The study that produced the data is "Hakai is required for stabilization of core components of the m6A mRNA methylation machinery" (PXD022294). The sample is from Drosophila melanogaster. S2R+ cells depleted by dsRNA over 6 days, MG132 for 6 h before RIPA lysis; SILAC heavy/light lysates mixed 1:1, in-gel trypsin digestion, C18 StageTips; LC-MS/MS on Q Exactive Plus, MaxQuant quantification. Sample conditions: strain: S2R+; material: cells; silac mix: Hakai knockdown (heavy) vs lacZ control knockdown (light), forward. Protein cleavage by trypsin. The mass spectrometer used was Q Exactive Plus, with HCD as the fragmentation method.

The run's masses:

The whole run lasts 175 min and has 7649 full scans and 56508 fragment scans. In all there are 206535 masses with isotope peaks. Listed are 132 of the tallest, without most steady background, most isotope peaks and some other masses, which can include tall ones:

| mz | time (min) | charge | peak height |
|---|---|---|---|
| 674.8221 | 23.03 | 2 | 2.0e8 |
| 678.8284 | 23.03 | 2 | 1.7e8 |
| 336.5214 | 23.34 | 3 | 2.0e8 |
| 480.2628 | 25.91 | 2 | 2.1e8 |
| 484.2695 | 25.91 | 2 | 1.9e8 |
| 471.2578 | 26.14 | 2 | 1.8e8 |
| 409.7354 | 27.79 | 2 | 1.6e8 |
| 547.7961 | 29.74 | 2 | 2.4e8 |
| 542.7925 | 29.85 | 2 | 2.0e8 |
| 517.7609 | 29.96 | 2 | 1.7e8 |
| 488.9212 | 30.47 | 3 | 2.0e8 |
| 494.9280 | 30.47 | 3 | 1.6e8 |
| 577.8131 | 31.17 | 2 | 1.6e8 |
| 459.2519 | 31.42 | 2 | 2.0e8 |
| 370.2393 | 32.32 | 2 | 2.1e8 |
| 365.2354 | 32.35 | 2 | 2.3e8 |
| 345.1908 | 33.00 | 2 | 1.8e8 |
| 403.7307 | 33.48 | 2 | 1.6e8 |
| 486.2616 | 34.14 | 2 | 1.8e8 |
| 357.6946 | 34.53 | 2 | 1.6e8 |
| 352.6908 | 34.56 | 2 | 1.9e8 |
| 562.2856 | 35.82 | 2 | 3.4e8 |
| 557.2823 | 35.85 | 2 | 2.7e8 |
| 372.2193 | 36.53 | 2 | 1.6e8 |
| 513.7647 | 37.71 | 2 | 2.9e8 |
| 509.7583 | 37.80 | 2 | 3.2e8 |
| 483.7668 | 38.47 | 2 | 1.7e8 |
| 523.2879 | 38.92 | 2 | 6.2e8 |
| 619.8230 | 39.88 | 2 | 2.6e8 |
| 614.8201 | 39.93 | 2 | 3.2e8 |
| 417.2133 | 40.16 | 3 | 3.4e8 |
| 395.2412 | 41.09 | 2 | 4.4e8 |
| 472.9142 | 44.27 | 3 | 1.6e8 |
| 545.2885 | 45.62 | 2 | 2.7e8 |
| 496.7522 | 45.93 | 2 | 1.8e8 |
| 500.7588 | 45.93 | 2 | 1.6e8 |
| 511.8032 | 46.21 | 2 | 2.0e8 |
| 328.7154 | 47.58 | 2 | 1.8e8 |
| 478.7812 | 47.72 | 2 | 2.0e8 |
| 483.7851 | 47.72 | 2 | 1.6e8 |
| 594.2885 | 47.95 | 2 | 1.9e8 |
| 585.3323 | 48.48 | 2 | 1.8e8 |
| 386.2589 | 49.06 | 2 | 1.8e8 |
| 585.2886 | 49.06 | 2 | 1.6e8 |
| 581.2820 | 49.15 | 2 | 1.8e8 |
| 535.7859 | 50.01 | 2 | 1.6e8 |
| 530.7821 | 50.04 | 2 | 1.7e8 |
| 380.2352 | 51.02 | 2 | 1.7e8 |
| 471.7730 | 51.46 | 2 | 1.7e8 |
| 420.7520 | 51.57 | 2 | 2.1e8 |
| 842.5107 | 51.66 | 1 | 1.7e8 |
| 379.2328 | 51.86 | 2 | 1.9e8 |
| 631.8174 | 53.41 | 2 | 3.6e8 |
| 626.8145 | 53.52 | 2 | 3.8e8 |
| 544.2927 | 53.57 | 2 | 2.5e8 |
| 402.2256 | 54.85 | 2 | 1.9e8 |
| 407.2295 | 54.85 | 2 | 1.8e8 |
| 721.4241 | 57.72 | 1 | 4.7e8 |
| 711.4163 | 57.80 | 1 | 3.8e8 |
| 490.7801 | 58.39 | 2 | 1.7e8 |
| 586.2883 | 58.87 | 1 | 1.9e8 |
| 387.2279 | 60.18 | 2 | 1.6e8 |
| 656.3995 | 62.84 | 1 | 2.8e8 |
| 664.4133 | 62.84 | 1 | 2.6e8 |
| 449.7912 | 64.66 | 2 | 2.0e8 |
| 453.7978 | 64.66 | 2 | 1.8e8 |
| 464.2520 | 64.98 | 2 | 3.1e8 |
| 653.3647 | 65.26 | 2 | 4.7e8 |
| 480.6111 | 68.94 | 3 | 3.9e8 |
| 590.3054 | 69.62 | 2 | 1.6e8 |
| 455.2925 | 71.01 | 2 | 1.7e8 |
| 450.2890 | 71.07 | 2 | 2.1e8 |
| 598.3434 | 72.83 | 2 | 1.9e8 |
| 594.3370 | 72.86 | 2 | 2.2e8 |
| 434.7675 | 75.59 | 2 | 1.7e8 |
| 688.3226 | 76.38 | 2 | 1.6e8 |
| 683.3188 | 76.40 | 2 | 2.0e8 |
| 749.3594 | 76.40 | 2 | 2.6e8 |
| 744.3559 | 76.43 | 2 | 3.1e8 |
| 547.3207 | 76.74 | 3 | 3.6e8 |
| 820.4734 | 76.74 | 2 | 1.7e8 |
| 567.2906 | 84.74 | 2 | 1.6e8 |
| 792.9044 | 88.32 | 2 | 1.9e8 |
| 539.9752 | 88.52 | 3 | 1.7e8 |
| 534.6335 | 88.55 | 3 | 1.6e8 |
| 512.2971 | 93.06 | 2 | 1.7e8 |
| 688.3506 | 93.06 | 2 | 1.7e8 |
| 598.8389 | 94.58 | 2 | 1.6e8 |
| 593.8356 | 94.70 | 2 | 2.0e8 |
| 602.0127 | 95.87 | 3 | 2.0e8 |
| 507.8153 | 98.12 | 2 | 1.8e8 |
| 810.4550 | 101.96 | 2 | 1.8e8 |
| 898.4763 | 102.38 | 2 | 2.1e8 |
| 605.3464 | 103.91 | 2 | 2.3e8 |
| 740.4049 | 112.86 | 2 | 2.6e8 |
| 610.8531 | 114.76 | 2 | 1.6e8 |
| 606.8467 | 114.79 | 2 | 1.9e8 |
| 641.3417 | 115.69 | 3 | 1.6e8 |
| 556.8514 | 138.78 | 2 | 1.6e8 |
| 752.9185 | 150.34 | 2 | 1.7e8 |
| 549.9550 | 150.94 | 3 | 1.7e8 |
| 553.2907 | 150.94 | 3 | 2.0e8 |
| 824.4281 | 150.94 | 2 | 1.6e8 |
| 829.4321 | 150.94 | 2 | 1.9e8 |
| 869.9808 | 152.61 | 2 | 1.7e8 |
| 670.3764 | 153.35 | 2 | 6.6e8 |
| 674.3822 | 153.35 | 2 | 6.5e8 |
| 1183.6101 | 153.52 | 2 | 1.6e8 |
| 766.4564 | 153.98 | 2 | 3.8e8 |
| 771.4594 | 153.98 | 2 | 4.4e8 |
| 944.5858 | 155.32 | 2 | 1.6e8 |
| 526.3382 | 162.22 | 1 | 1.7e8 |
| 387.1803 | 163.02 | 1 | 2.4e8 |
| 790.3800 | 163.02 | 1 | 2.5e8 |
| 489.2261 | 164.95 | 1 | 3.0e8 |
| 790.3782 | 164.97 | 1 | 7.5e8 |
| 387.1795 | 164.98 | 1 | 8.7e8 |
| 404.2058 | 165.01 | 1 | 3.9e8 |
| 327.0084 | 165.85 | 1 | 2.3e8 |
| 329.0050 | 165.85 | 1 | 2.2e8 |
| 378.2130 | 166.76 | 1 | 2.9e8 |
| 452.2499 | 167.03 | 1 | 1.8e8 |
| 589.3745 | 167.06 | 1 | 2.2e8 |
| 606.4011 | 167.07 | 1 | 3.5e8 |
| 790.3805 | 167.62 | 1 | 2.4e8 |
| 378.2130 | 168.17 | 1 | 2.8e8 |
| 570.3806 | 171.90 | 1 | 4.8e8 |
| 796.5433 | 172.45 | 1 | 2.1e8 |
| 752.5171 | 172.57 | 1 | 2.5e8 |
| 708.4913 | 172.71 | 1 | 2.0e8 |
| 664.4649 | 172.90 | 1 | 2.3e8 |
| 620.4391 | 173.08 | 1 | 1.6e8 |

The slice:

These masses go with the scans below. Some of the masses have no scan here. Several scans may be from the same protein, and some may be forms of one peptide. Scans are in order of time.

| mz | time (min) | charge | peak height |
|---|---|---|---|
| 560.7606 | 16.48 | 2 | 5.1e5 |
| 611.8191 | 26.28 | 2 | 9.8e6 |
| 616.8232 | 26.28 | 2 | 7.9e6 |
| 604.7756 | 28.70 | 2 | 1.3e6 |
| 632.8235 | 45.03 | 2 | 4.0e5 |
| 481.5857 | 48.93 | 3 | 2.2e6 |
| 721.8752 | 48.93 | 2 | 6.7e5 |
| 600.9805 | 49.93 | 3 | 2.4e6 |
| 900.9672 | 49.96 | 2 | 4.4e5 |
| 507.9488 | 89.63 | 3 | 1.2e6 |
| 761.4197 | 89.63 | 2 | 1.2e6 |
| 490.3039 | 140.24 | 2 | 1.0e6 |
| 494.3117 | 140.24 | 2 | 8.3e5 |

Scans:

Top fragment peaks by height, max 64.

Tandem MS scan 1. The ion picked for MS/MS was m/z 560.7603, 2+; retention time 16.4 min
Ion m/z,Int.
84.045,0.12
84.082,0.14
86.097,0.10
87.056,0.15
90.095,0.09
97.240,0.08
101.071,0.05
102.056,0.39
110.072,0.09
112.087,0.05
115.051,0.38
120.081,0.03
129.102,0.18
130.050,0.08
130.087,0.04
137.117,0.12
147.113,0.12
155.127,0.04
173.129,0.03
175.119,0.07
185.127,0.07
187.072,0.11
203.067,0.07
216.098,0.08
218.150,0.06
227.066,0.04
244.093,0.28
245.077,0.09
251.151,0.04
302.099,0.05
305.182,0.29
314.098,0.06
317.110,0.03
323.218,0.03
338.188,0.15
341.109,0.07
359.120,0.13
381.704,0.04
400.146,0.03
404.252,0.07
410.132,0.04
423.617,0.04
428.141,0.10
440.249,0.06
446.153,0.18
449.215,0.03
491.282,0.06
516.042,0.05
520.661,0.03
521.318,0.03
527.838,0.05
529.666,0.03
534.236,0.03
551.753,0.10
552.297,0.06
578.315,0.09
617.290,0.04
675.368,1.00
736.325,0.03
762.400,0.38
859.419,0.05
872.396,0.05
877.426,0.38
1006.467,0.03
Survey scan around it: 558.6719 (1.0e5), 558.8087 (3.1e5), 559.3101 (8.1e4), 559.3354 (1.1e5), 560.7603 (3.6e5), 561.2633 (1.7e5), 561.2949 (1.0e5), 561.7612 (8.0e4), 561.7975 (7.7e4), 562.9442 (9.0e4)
Fragment matches:
| m/z | ion |
|---|---|
| 147.113 | y1 +K |
| 218.150 | y2 +A |
| 305.182 | y3 +S |
| 404.252 | y4 +V |
| 491.282 | y5 +S |
| 578.315 | y6 +S |
| 675.368 | y7 +P |
| 338.188 | y7^2 |
| 762.400 | y8 +S |
| 381.704 | y8^2 |
| 877.426 | y9 +D |
| 1006.467 | y10 +E |
| 115.051 | b2 +GG |
| 244.093 | b3 +E |
| 359.120 | b4 +D |
| 446.153 | b5 +S |
| 129.102 | y1-18 |
| 130.087 | y1-17 |
| 859.419 | y9-18 |
| 341.109 | b4-18 |
| 428.141 | b5-18 |
| 87.056 | a2 |
| 216.098 | a3 |
| 551.753 | p-18^2 |
| 187.072 | GE internal |
| 203.067 | DS internal |
| 227.066 | ED-18 internal |
| 245.077 | ED internal |
| 302.099 | GED internal |
| 84.045 | imm E-18 |
| 84.082 | imm K-17 |
| 102.056 | imm E |
Best match: GGEDSPSSVSAK, probability 99%

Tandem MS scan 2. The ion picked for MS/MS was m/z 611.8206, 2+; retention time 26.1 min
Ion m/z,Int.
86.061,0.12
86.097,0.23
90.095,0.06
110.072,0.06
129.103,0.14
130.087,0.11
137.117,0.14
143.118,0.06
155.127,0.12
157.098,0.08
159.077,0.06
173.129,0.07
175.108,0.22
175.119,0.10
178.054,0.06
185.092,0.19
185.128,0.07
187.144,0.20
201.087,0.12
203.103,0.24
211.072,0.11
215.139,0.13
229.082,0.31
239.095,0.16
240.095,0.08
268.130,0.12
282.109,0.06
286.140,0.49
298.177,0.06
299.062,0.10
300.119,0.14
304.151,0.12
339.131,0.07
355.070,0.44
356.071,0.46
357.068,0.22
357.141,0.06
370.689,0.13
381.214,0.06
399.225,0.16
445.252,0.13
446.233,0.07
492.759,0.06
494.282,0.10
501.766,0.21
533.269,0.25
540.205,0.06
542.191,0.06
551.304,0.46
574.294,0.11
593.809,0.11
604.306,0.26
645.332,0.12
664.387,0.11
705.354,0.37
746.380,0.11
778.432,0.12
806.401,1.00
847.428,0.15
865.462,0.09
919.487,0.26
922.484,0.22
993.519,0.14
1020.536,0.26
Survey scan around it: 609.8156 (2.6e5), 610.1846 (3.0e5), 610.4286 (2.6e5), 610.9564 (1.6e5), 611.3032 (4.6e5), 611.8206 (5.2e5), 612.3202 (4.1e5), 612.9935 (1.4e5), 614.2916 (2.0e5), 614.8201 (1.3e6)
Fragment matches:
| m/z | ion |
|---|---|
| 175.119 | y1 +R |
| 446.233 | y4 +SSP |
| 533.269 | y5 +S |
| 604.306 | y6 +A |
| 705.354 | y7 +T |
| 806.401 | y8 +T |
| 919.487 | y9 +I |
| 1020.536 | y10 +T |
| 203.103 | b2 +TT |
| 304.151 | b3 +T |
| 501.766 | y10-18^2 |
| 185.092 | b2-18 |
| 286.140 | b3-18 |
| 399.225 | b4-18 |
| 175.108 | a2 |
| 159.077 | AS internal |
| 187.144 | TI-28 internal |
| 215.139 | TI internal |
| 86.097 | imm L/I |
Best match: TTTITTASSSPR, probability 99%

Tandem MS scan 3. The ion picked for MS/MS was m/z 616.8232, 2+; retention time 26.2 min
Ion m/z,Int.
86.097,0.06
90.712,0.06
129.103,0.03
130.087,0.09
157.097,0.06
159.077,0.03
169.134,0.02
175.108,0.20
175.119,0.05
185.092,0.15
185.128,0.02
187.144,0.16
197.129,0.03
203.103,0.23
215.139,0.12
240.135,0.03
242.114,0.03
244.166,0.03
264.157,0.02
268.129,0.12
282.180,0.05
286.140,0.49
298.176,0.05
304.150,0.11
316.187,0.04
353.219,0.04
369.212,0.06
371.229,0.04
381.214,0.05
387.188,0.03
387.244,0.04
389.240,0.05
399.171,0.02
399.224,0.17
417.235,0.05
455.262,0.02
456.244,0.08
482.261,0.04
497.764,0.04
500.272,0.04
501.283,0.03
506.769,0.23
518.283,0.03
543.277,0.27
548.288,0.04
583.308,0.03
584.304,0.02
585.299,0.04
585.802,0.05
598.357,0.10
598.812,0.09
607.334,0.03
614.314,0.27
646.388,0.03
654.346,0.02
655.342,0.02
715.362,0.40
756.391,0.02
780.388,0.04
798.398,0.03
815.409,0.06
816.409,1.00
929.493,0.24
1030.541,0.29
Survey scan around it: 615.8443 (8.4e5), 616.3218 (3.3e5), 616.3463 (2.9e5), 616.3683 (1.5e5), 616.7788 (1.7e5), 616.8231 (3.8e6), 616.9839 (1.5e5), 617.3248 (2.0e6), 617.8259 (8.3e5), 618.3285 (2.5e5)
Relative to scan 2, this peptide measures about 10.01 Da heavier. Recurring here: scan 2's b2 and b3. Shifted by that mass: that scan's y1 to 185.128, y4 to 456.244, y5 to 543.277, y6 to 614.314, y7 to 715.362.
Fragment matches:
| m/z | ion |
|---|---|
| 185.128 | y1 +R[Label:13C(6)15N(4)] |
| 282.180 | y2 +P |
| 369.212 | y3 +S |
| 456.244 | y4 +S |
| 543.277 | y5 +S |
| 614.314 | y6 +A |
| 715.362 | y7 +T |
| 816.409 | y8 +T |
| 929.493 | y9 +I |
| 1030.541 | y10 +T |
| 203.103 | b2 +TT |
| 304.150 | b3 +T |
| 417.235 | b4 +I |
| 518.283 | b5 +T |
| 798.398 | y8-18 |
| 506.769 | y10-18^2 |
| 185.092 | b2-18 |
| 286.140 | b3-18 |
| 399.224 | b4-18 |
| 500.272 | b5-18 |
| 175.108 | a2 |
| 389.240 | a4 |
| 159.077 | AS internal |
| 187.144 | TI-28 internal |
| 197.129 | TI-18 internal |
| 215.139 | TI internal |
| 298.176 | TTI-18 internal |
| 316.187 | TTI internal |
| 86.097 | imm L/I |
Best match: TTTITTASSSPR[Label:13C(6)15N(4)], probability 99%

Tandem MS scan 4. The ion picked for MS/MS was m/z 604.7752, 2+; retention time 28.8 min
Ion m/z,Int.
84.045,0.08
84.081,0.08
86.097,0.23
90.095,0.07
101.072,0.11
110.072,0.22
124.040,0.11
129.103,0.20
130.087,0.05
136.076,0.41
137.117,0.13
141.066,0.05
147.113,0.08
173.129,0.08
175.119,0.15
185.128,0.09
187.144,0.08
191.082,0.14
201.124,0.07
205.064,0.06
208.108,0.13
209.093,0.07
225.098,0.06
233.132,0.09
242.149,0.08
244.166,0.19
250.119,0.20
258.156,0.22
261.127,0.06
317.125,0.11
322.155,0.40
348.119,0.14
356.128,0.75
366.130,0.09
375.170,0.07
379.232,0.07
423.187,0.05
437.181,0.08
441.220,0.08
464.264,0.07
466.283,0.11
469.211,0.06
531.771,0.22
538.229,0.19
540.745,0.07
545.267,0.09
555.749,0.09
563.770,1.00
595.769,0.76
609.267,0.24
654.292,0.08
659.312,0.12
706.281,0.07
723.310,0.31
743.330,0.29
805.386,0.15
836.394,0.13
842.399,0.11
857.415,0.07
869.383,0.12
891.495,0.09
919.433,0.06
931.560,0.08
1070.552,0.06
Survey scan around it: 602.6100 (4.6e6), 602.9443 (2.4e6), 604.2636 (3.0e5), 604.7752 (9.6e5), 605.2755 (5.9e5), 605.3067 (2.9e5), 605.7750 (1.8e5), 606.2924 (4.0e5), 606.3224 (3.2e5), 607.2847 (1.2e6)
Fragment matches:
| m/z | ion |
|---|---|
| 175.119 | y1 +R |
| 322.155 | y2 +M[Oxidation] |
| 437.181 | y3 +D |
| 538.229 | y4 +T |
| 609.267 | y5 +A |
| 723.310 | y6 +N |
| 836.394 | y7 +L |
| 540.745 | y9^2 +PM[Oxidation] |
| 258.156 | y2-64 |
| 545.267 | y5-64 |
| 659.312 | y6-64 |
| 706.281 | y6-17 |
| 919.433 | y8-64 |
| 208.108 | b2-18 |
| 209.093 | b2-17 |
| 356.128 | b3-17 |
| 469.211 | b4-17 |
| 654.292 | b6-17 |
| 869.383 | b8-18 |
| 101.072 | a1 |
| 595.769 | p-18^2 |
| 375.170 | M[Oxidation]LN internal |
| 84.045 | imm Q-17 |
| 86.097 | imm L/I |
Best match: QPM[Oxidation]LNATDM[Oxidation]R, probability 99%

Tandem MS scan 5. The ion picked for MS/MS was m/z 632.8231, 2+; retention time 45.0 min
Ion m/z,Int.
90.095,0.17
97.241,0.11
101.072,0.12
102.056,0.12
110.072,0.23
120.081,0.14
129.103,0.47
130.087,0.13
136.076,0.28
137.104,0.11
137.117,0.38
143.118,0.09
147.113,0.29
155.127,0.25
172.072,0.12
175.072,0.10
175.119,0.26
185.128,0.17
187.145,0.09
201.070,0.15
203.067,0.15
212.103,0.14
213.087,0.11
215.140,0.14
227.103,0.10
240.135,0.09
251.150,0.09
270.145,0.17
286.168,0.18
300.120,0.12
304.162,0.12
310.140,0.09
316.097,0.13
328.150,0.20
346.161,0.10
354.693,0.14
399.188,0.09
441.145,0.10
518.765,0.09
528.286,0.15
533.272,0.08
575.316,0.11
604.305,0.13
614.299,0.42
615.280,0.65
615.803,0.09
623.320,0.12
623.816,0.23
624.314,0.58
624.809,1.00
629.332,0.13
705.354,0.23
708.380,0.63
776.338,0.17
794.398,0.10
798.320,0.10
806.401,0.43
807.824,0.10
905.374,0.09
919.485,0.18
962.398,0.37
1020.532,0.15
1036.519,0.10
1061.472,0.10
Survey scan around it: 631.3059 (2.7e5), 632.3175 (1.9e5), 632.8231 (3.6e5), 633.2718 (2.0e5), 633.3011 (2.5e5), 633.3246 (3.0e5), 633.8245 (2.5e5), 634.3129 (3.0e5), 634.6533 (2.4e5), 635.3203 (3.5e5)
Relative to scan 2, the neutral mass is about 42.00 Da heavier. Recurring here: that scan's y1, y5, y6, y7, y8, y9 and y10. Moved by the same mass: that scan's b3 to 346.161.
Fragment matches:
| m/z | ion |
|---|---|
| 175.119 | y1 +R |
| 533.272 | y5 |
| 604.305 | y6 +A |
| 705.354 | y7 +T |
| 806.401 | y8 +T |
| 919.485 | y9 +I |
| 1020.532 | y10 +T |
| 346.161 | b3 +[Acetyl]-TTT |
| 227.103 | b2-18 |
| 328.150 | b3-18 |
| 623.816 | p-18^2 |
| 624.314 | p-17^2 |
Best match: [Acetyl]-TTTITTASSSPR, probability 75%

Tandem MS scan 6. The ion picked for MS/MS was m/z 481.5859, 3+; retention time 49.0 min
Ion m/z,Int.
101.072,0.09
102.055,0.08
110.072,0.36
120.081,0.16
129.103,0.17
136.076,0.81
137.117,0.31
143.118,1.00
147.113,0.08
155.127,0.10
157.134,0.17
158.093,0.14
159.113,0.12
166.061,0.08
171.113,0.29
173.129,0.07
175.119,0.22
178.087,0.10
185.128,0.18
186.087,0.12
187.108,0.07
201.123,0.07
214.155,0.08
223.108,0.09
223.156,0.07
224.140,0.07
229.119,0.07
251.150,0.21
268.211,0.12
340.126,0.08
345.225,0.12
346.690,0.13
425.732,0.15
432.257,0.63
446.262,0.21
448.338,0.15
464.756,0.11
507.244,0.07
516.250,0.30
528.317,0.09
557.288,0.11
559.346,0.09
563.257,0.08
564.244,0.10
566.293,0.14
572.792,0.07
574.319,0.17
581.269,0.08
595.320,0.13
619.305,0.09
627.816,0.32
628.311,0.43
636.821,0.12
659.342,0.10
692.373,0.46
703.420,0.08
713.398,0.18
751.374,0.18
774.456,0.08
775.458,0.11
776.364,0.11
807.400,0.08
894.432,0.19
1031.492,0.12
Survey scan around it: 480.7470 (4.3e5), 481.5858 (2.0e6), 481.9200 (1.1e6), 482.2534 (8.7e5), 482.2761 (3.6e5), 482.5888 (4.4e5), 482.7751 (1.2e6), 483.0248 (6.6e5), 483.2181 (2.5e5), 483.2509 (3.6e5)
Fragment matches:
| m/z | ion |
|---|---|
| 175.119 | y1 +R |
| 345.225 | y3 +AV |
| 432.257 | y4 +S |
| 595.320 | y5 +Y |
| 692.373 | y6 +P |
| 346.690 | y6^2 |
| 807.400 | y7 +D |
| 894.432 | y8 +S |
| 1031.492 | y9 +H |
| 516.250 | y9^2 |
| 572.792 | y10^2 +I |
| 636.821 | y11^2 +Q |
| 171.113 | b2 +AV |
| 751.374 | b7 |
| 158.093 | y1-17 |
| 507.244 | y9-18^2 |
| 627.816 | y11-18^2 |
| 628.311 | y11-17^2 |
| 143.118 | a2 |
| 223.156 | IH-28 internal |
| 251.150 | IH internal |
| 340.126 | HSD internal |
| 101.072 | imm Q |
| 110.072 | imm H |
| 136.076 | imm Y |
Best match: AVQIHSDPYSAVR, probability 99%

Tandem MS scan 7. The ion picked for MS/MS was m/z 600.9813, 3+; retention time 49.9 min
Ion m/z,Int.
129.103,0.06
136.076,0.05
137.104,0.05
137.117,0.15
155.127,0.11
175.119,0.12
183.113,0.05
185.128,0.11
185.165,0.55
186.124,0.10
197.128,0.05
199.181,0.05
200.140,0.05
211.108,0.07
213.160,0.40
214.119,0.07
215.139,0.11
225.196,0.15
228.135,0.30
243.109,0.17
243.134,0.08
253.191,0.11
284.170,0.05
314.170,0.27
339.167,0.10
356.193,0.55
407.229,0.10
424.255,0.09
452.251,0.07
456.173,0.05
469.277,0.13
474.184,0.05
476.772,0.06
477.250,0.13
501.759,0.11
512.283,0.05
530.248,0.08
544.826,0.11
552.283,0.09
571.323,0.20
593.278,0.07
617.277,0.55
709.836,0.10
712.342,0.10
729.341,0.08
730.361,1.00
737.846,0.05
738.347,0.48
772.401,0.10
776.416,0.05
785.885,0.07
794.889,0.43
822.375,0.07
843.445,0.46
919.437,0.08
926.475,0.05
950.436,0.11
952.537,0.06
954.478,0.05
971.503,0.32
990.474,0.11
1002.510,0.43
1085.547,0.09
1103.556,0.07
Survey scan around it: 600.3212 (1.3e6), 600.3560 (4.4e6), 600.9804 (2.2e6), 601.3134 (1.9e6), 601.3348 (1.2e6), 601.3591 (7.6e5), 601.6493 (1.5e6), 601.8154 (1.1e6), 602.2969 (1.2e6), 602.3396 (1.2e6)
Fragment matches:
| m/z | ion |
|---|---|
| 155.127 | y1 +K[Label:13C(6)15N(2)] |
| 284.170 | y2 +E |
| 776.416 | y7 |
| 1002.510 | y9 +PE |
| 501.759 | y9^2 |
| 1103.556 | y10 +T |
| 552.283 | y10^2 |
| 738.347 | y14^2 |
| 794.889 | y15^2 +I |
| 213.160 | b2 +VL |
| 137.117 | y1-18 |
| 1085.547 | y10-18 |
| 729.341 | y14-18^2 |
| 785.885 | y15-18^2 |
| 185.165 | a2 |
| 228.135 | IGG internal |
Best match: VLIGGEETPEGHQAVEK[Label:13C(6)15N(2)], probability 99%

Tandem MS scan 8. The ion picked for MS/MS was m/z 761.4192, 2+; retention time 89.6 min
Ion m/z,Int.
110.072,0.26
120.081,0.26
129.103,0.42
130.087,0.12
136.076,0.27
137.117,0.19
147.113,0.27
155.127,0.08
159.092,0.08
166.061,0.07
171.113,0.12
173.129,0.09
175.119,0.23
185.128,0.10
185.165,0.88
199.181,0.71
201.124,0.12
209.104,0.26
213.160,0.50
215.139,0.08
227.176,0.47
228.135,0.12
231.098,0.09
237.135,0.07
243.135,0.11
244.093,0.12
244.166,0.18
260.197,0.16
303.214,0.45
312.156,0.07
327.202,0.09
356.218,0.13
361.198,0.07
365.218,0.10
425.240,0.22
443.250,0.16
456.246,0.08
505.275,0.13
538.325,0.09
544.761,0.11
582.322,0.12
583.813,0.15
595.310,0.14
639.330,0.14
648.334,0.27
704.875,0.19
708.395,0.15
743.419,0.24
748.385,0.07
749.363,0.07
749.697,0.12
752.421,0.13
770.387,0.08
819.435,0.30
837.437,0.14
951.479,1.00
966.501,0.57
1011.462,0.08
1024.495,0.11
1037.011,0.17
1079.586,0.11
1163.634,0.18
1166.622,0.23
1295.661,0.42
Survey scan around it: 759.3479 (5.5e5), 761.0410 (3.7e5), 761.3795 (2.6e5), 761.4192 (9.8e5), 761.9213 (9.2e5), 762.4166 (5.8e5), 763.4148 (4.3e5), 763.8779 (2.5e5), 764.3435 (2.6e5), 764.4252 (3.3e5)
Fragment matches:
| m/z | ion |
|---|---|
| 175.119 | y1 +R |
| 303.214 | y2 +K |
| 505.275 | y4 +SD |
| 819.435 | y7 +NTV |
| 966.501 | y8 +F |
| 1079.586 | y9 +L |
| 1166.622 | y10 +S |
| 583.813 | y10^2 |
| 1295.661 | y11 +E |
| 648.334 | y11^2 |
| 704.875 | y12^2 +I |
| 227.176 | b2 +II |
| 356.218 | b3 +E |
| 443.250 | b4 +S |
| 639.330 | y11-18^2 |
| 425.240 | b4-18 |
| 538.325 | b5-18 |
| 199.181 | a2 |
| 173.129 | SL-28 internal |
| 201.124 | SL internal |
| 215.139 | IE-28 internal |
| 243.135 | IE internal |
| 120.081 | imm F |
Best match: IIESLFNTVSDKR, probability 99%

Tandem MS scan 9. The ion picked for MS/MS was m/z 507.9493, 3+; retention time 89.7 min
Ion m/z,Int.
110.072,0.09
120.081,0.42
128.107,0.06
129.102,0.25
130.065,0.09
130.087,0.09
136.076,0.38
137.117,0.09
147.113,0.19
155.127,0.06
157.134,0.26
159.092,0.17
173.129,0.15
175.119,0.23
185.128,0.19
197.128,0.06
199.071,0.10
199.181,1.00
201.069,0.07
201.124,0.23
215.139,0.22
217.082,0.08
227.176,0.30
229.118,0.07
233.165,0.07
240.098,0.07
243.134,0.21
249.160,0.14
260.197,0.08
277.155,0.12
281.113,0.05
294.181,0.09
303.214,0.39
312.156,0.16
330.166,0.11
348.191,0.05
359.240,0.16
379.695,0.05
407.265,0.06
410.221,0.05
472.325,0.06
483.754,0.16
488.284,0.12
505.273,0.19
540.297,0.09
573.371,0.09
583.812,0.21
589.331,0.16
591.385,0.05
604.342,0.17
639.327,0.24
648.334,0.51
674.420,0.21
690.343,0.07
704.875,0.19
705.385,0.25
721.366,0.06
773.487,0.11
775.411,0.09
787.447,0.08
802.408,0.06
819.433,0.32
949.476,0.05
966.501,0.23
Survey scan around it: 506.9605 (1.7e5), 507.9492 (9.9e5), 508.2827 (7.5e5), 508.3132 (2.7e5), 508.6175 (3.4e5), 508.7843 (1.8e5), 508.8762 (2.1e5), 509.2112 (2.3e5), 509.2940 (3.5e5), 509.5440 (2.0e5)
The same neutral mass as scan 8, in a different charge state and at about the same time. Shared peaks include scan 8's y1, y2, y4, y7, y8, y10^2, y11^2 and y12^2.
Fragment matches:
| m/z | ion |
|---|---|
| 175.119 | y1 +R |
| 303.214 | y2 +K |
| 505.273 | y4 +SD |
| 604.342 | y5 +V |
| 705.385 | y6 +T |
| 819.433 | y7 +N |
| 410.221 | y7^2 |
| 966.501 | y8 +F |
| 483.754 | y8^2 |
| 540.297 | y9^2 +L |
| 583.812 | y10^2 +S |
| 648.334 | y11^2 +E |
| 704.875 | y12^2 +I |
| 227.176 | b2 +II |
| 802.408 | y7-17 |
| 949.476 | y8-17 |
| 639.327 | y11-18^2 |
| 199.181 | a2 |
| 173.129 | SL-28 internal |
| 199.071 | ES-18 internal |
| 201.124 | SL internal |
| 215.139 | IE-28 internal |
| 217.082 | ES internal |
| 243.134 | IE internal |
| 312.156 | IES-18 internal |
| 330.166 | IES internal |
| 348.191 | SLF internal |
| 120.081 | imm F |
Best match: IIESLFNTVSDKR, probability 99%

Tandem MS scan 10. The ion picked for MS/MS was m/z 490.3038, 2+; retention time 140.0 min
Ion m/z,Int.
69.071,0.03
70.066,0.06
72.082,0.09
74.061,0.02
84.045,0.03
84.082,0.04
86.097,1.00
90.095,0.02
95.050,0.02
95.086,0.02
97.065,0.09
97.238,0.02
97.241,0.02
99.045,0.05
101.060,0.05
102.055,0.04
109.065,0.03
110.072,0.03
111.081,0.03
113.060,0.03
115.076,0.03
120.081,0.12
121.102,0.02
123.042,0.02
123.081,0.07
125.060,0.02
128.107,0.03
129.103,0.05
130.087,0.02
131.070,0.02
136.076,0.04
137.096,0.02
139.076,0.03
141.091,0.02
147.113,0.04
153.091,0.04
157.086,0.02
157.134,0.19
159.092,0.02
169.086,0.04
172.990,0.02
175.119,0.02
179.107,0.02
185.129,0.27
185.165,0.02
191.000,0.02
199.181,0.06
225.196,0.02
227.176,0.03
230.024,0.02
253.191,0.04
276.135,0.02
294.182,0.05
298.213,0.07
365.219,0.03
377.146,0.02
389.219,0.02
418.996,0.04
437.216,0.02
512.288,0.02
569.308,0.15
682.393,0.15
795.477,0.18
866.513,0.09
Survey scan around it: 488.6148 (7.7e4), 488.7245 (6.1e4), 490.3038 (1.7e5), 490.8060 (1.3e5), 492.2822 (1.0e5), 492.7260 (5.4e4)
Fragment matches:
| m/z | ion |
|---|---|
| 147.113 | y1 +K |
| 294.182 | y2 +F |
| 365.219 | y3 +A |
| 512.288 | y4 +F |
| 569.308 | y5 +G |
| 682.393 | y6 +L |
| 795.477 | y7 +I |
| 866.513 | y8 +A |
| 185.129 | b2 +IA |
| 298.213 | b3 +I |
| 129.103 | y1-18 |
| 130.087 | y1-17 |
| 157.134 | a2 |
| 199.181 | IL-28 internal |
| 227.176 | IL internal |
| 276.135 | GFA internal |
| 389.219 | LGFA internal |
| 84.082 | imm K-17 |
| 86.097 | imm L/I |
| 120.081 | imm F |
Best match: IAILGFAFK, probability 99%

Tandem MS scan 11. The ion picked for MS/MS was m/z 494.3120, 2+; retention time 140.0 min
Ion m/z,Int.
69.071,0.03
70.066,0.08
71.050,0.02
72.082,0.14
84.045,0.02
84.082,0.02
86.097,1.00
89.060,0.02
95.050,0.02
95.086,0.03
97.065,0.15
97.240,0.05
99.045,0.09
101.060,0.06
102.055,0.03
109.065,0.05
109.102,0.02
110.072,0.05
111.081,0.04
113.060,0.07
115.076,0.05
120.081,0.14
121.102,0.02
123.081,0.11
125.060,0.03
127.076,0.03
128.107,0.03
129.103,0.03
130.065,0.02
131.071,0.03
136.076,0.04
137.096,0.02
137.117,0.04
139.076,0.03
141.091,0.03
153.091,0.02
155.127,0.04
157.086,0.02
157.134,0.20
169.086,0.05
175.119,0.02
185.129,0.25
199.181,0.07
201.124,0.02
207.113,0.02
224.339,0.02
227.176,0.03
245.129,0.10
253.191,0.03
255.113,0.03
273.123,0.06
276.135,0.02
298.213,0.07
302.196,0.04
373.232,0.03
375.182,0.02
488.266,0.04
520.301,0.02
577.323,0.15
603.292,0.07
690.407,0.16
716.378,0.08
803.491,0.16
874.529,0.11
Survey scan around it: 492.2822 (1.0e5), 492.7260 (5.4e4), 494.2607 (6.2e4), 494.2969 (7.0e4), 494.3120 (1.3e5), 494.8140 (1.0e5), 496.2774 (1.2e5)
Against scan 10, this peptide measures about 8.02 Da heavier. Shared peaks include scan 10's b2 and b3. Moved by the same mass: scan 10's y1 to 155.127, y2 to 302.196, y3 to 373.232, y4 to 520.301, y5 to 577.323.
Fragment matches:
| m/z | ion |
|---|---|
| 155.127 | y1 +K[Label:13C(6)15N(2)] |
| 302.196 | y2 +F |
| 373.232 | y3 +A |
| 520.301 | y4 +F |
| 577.323 | y5 +G |
| 690.407 | y6 +L |
| 803.491 | y7 +I |
| 874.529 | y8 +A |
| 185.129 | b2 +IA |
| 298.213 | b3 +I |
| 137.117 | y1-18 |
| 157.134 | a2 |
| 199.181 | IL-28 internal |
| 227.176 | IL internal |
| 276.135 | GFA internal |
| 86.097 | imm L/I |
| 120.081 | imm F |
Best match: IAILGFAFK[Label:13C(6)15N(2)], probability 99%

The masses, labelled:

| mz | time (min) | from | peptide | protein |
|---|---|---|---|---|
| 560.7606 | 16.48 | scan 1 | GGEDSPSSVSAK | mindy3 |
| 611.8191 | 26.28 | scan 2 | TTTITTASSSPR | mindy3 |
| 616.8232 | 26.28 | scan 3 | TTTITTASSSPR[Label:13C(6)15N(4)] | mindy3 |
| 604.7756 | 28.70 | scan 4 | QPM[Oxidation]LNATDM[Oxidation]R | mindy3 |
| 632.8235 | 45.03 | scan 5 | [Acetyl]-TTTITTASSSPR (uncertain) | mindy3, if the peptide is right |
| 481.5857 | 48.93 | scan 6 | AVQIHSDPYSAVR | sgl |
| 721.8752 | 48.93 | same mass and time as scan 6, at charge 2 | AVQIHSDPYSAVR | sgl |
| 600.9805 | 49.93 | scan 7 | VLIGGEETPEGHQAVEK[Label:13C(6)15N(2)] | sgl |
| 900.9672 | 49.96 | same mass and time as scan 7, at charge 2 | VLIGGEETPEGHQAVEK[Label:13C(6)15N(2)] | sgl |
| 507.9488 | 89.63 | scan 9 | IIESLFNTVSDKR | sgl |
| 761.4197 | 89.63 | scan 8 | IIESLFNTVSDKR | sgl |
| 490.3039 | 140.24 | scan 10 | IAILGFAFK | sgl |
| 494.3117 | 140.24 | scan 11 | IAILGFAFK[Label:13C(6)15N(2)] | sgl |

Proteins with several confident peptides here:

- Scans 1, 2, 3 and 4: 3 peptides of Ubiquitin carboxyl-terminal hydrolase MINDY-3 homolog (mindy3, Q9VWN5). These scans cover residues 11-22, 47-58 and 86-95 of its 560 residues. Scan 5 may belong here too.
- Scans 6, 7, 8, 9, 10 and 11: 4 peptides of UDP-glucose 6-dehydrogenase (sgl, O02373). These scans cover residues 174-190, 314-335 and 391-403 of its 476 residues.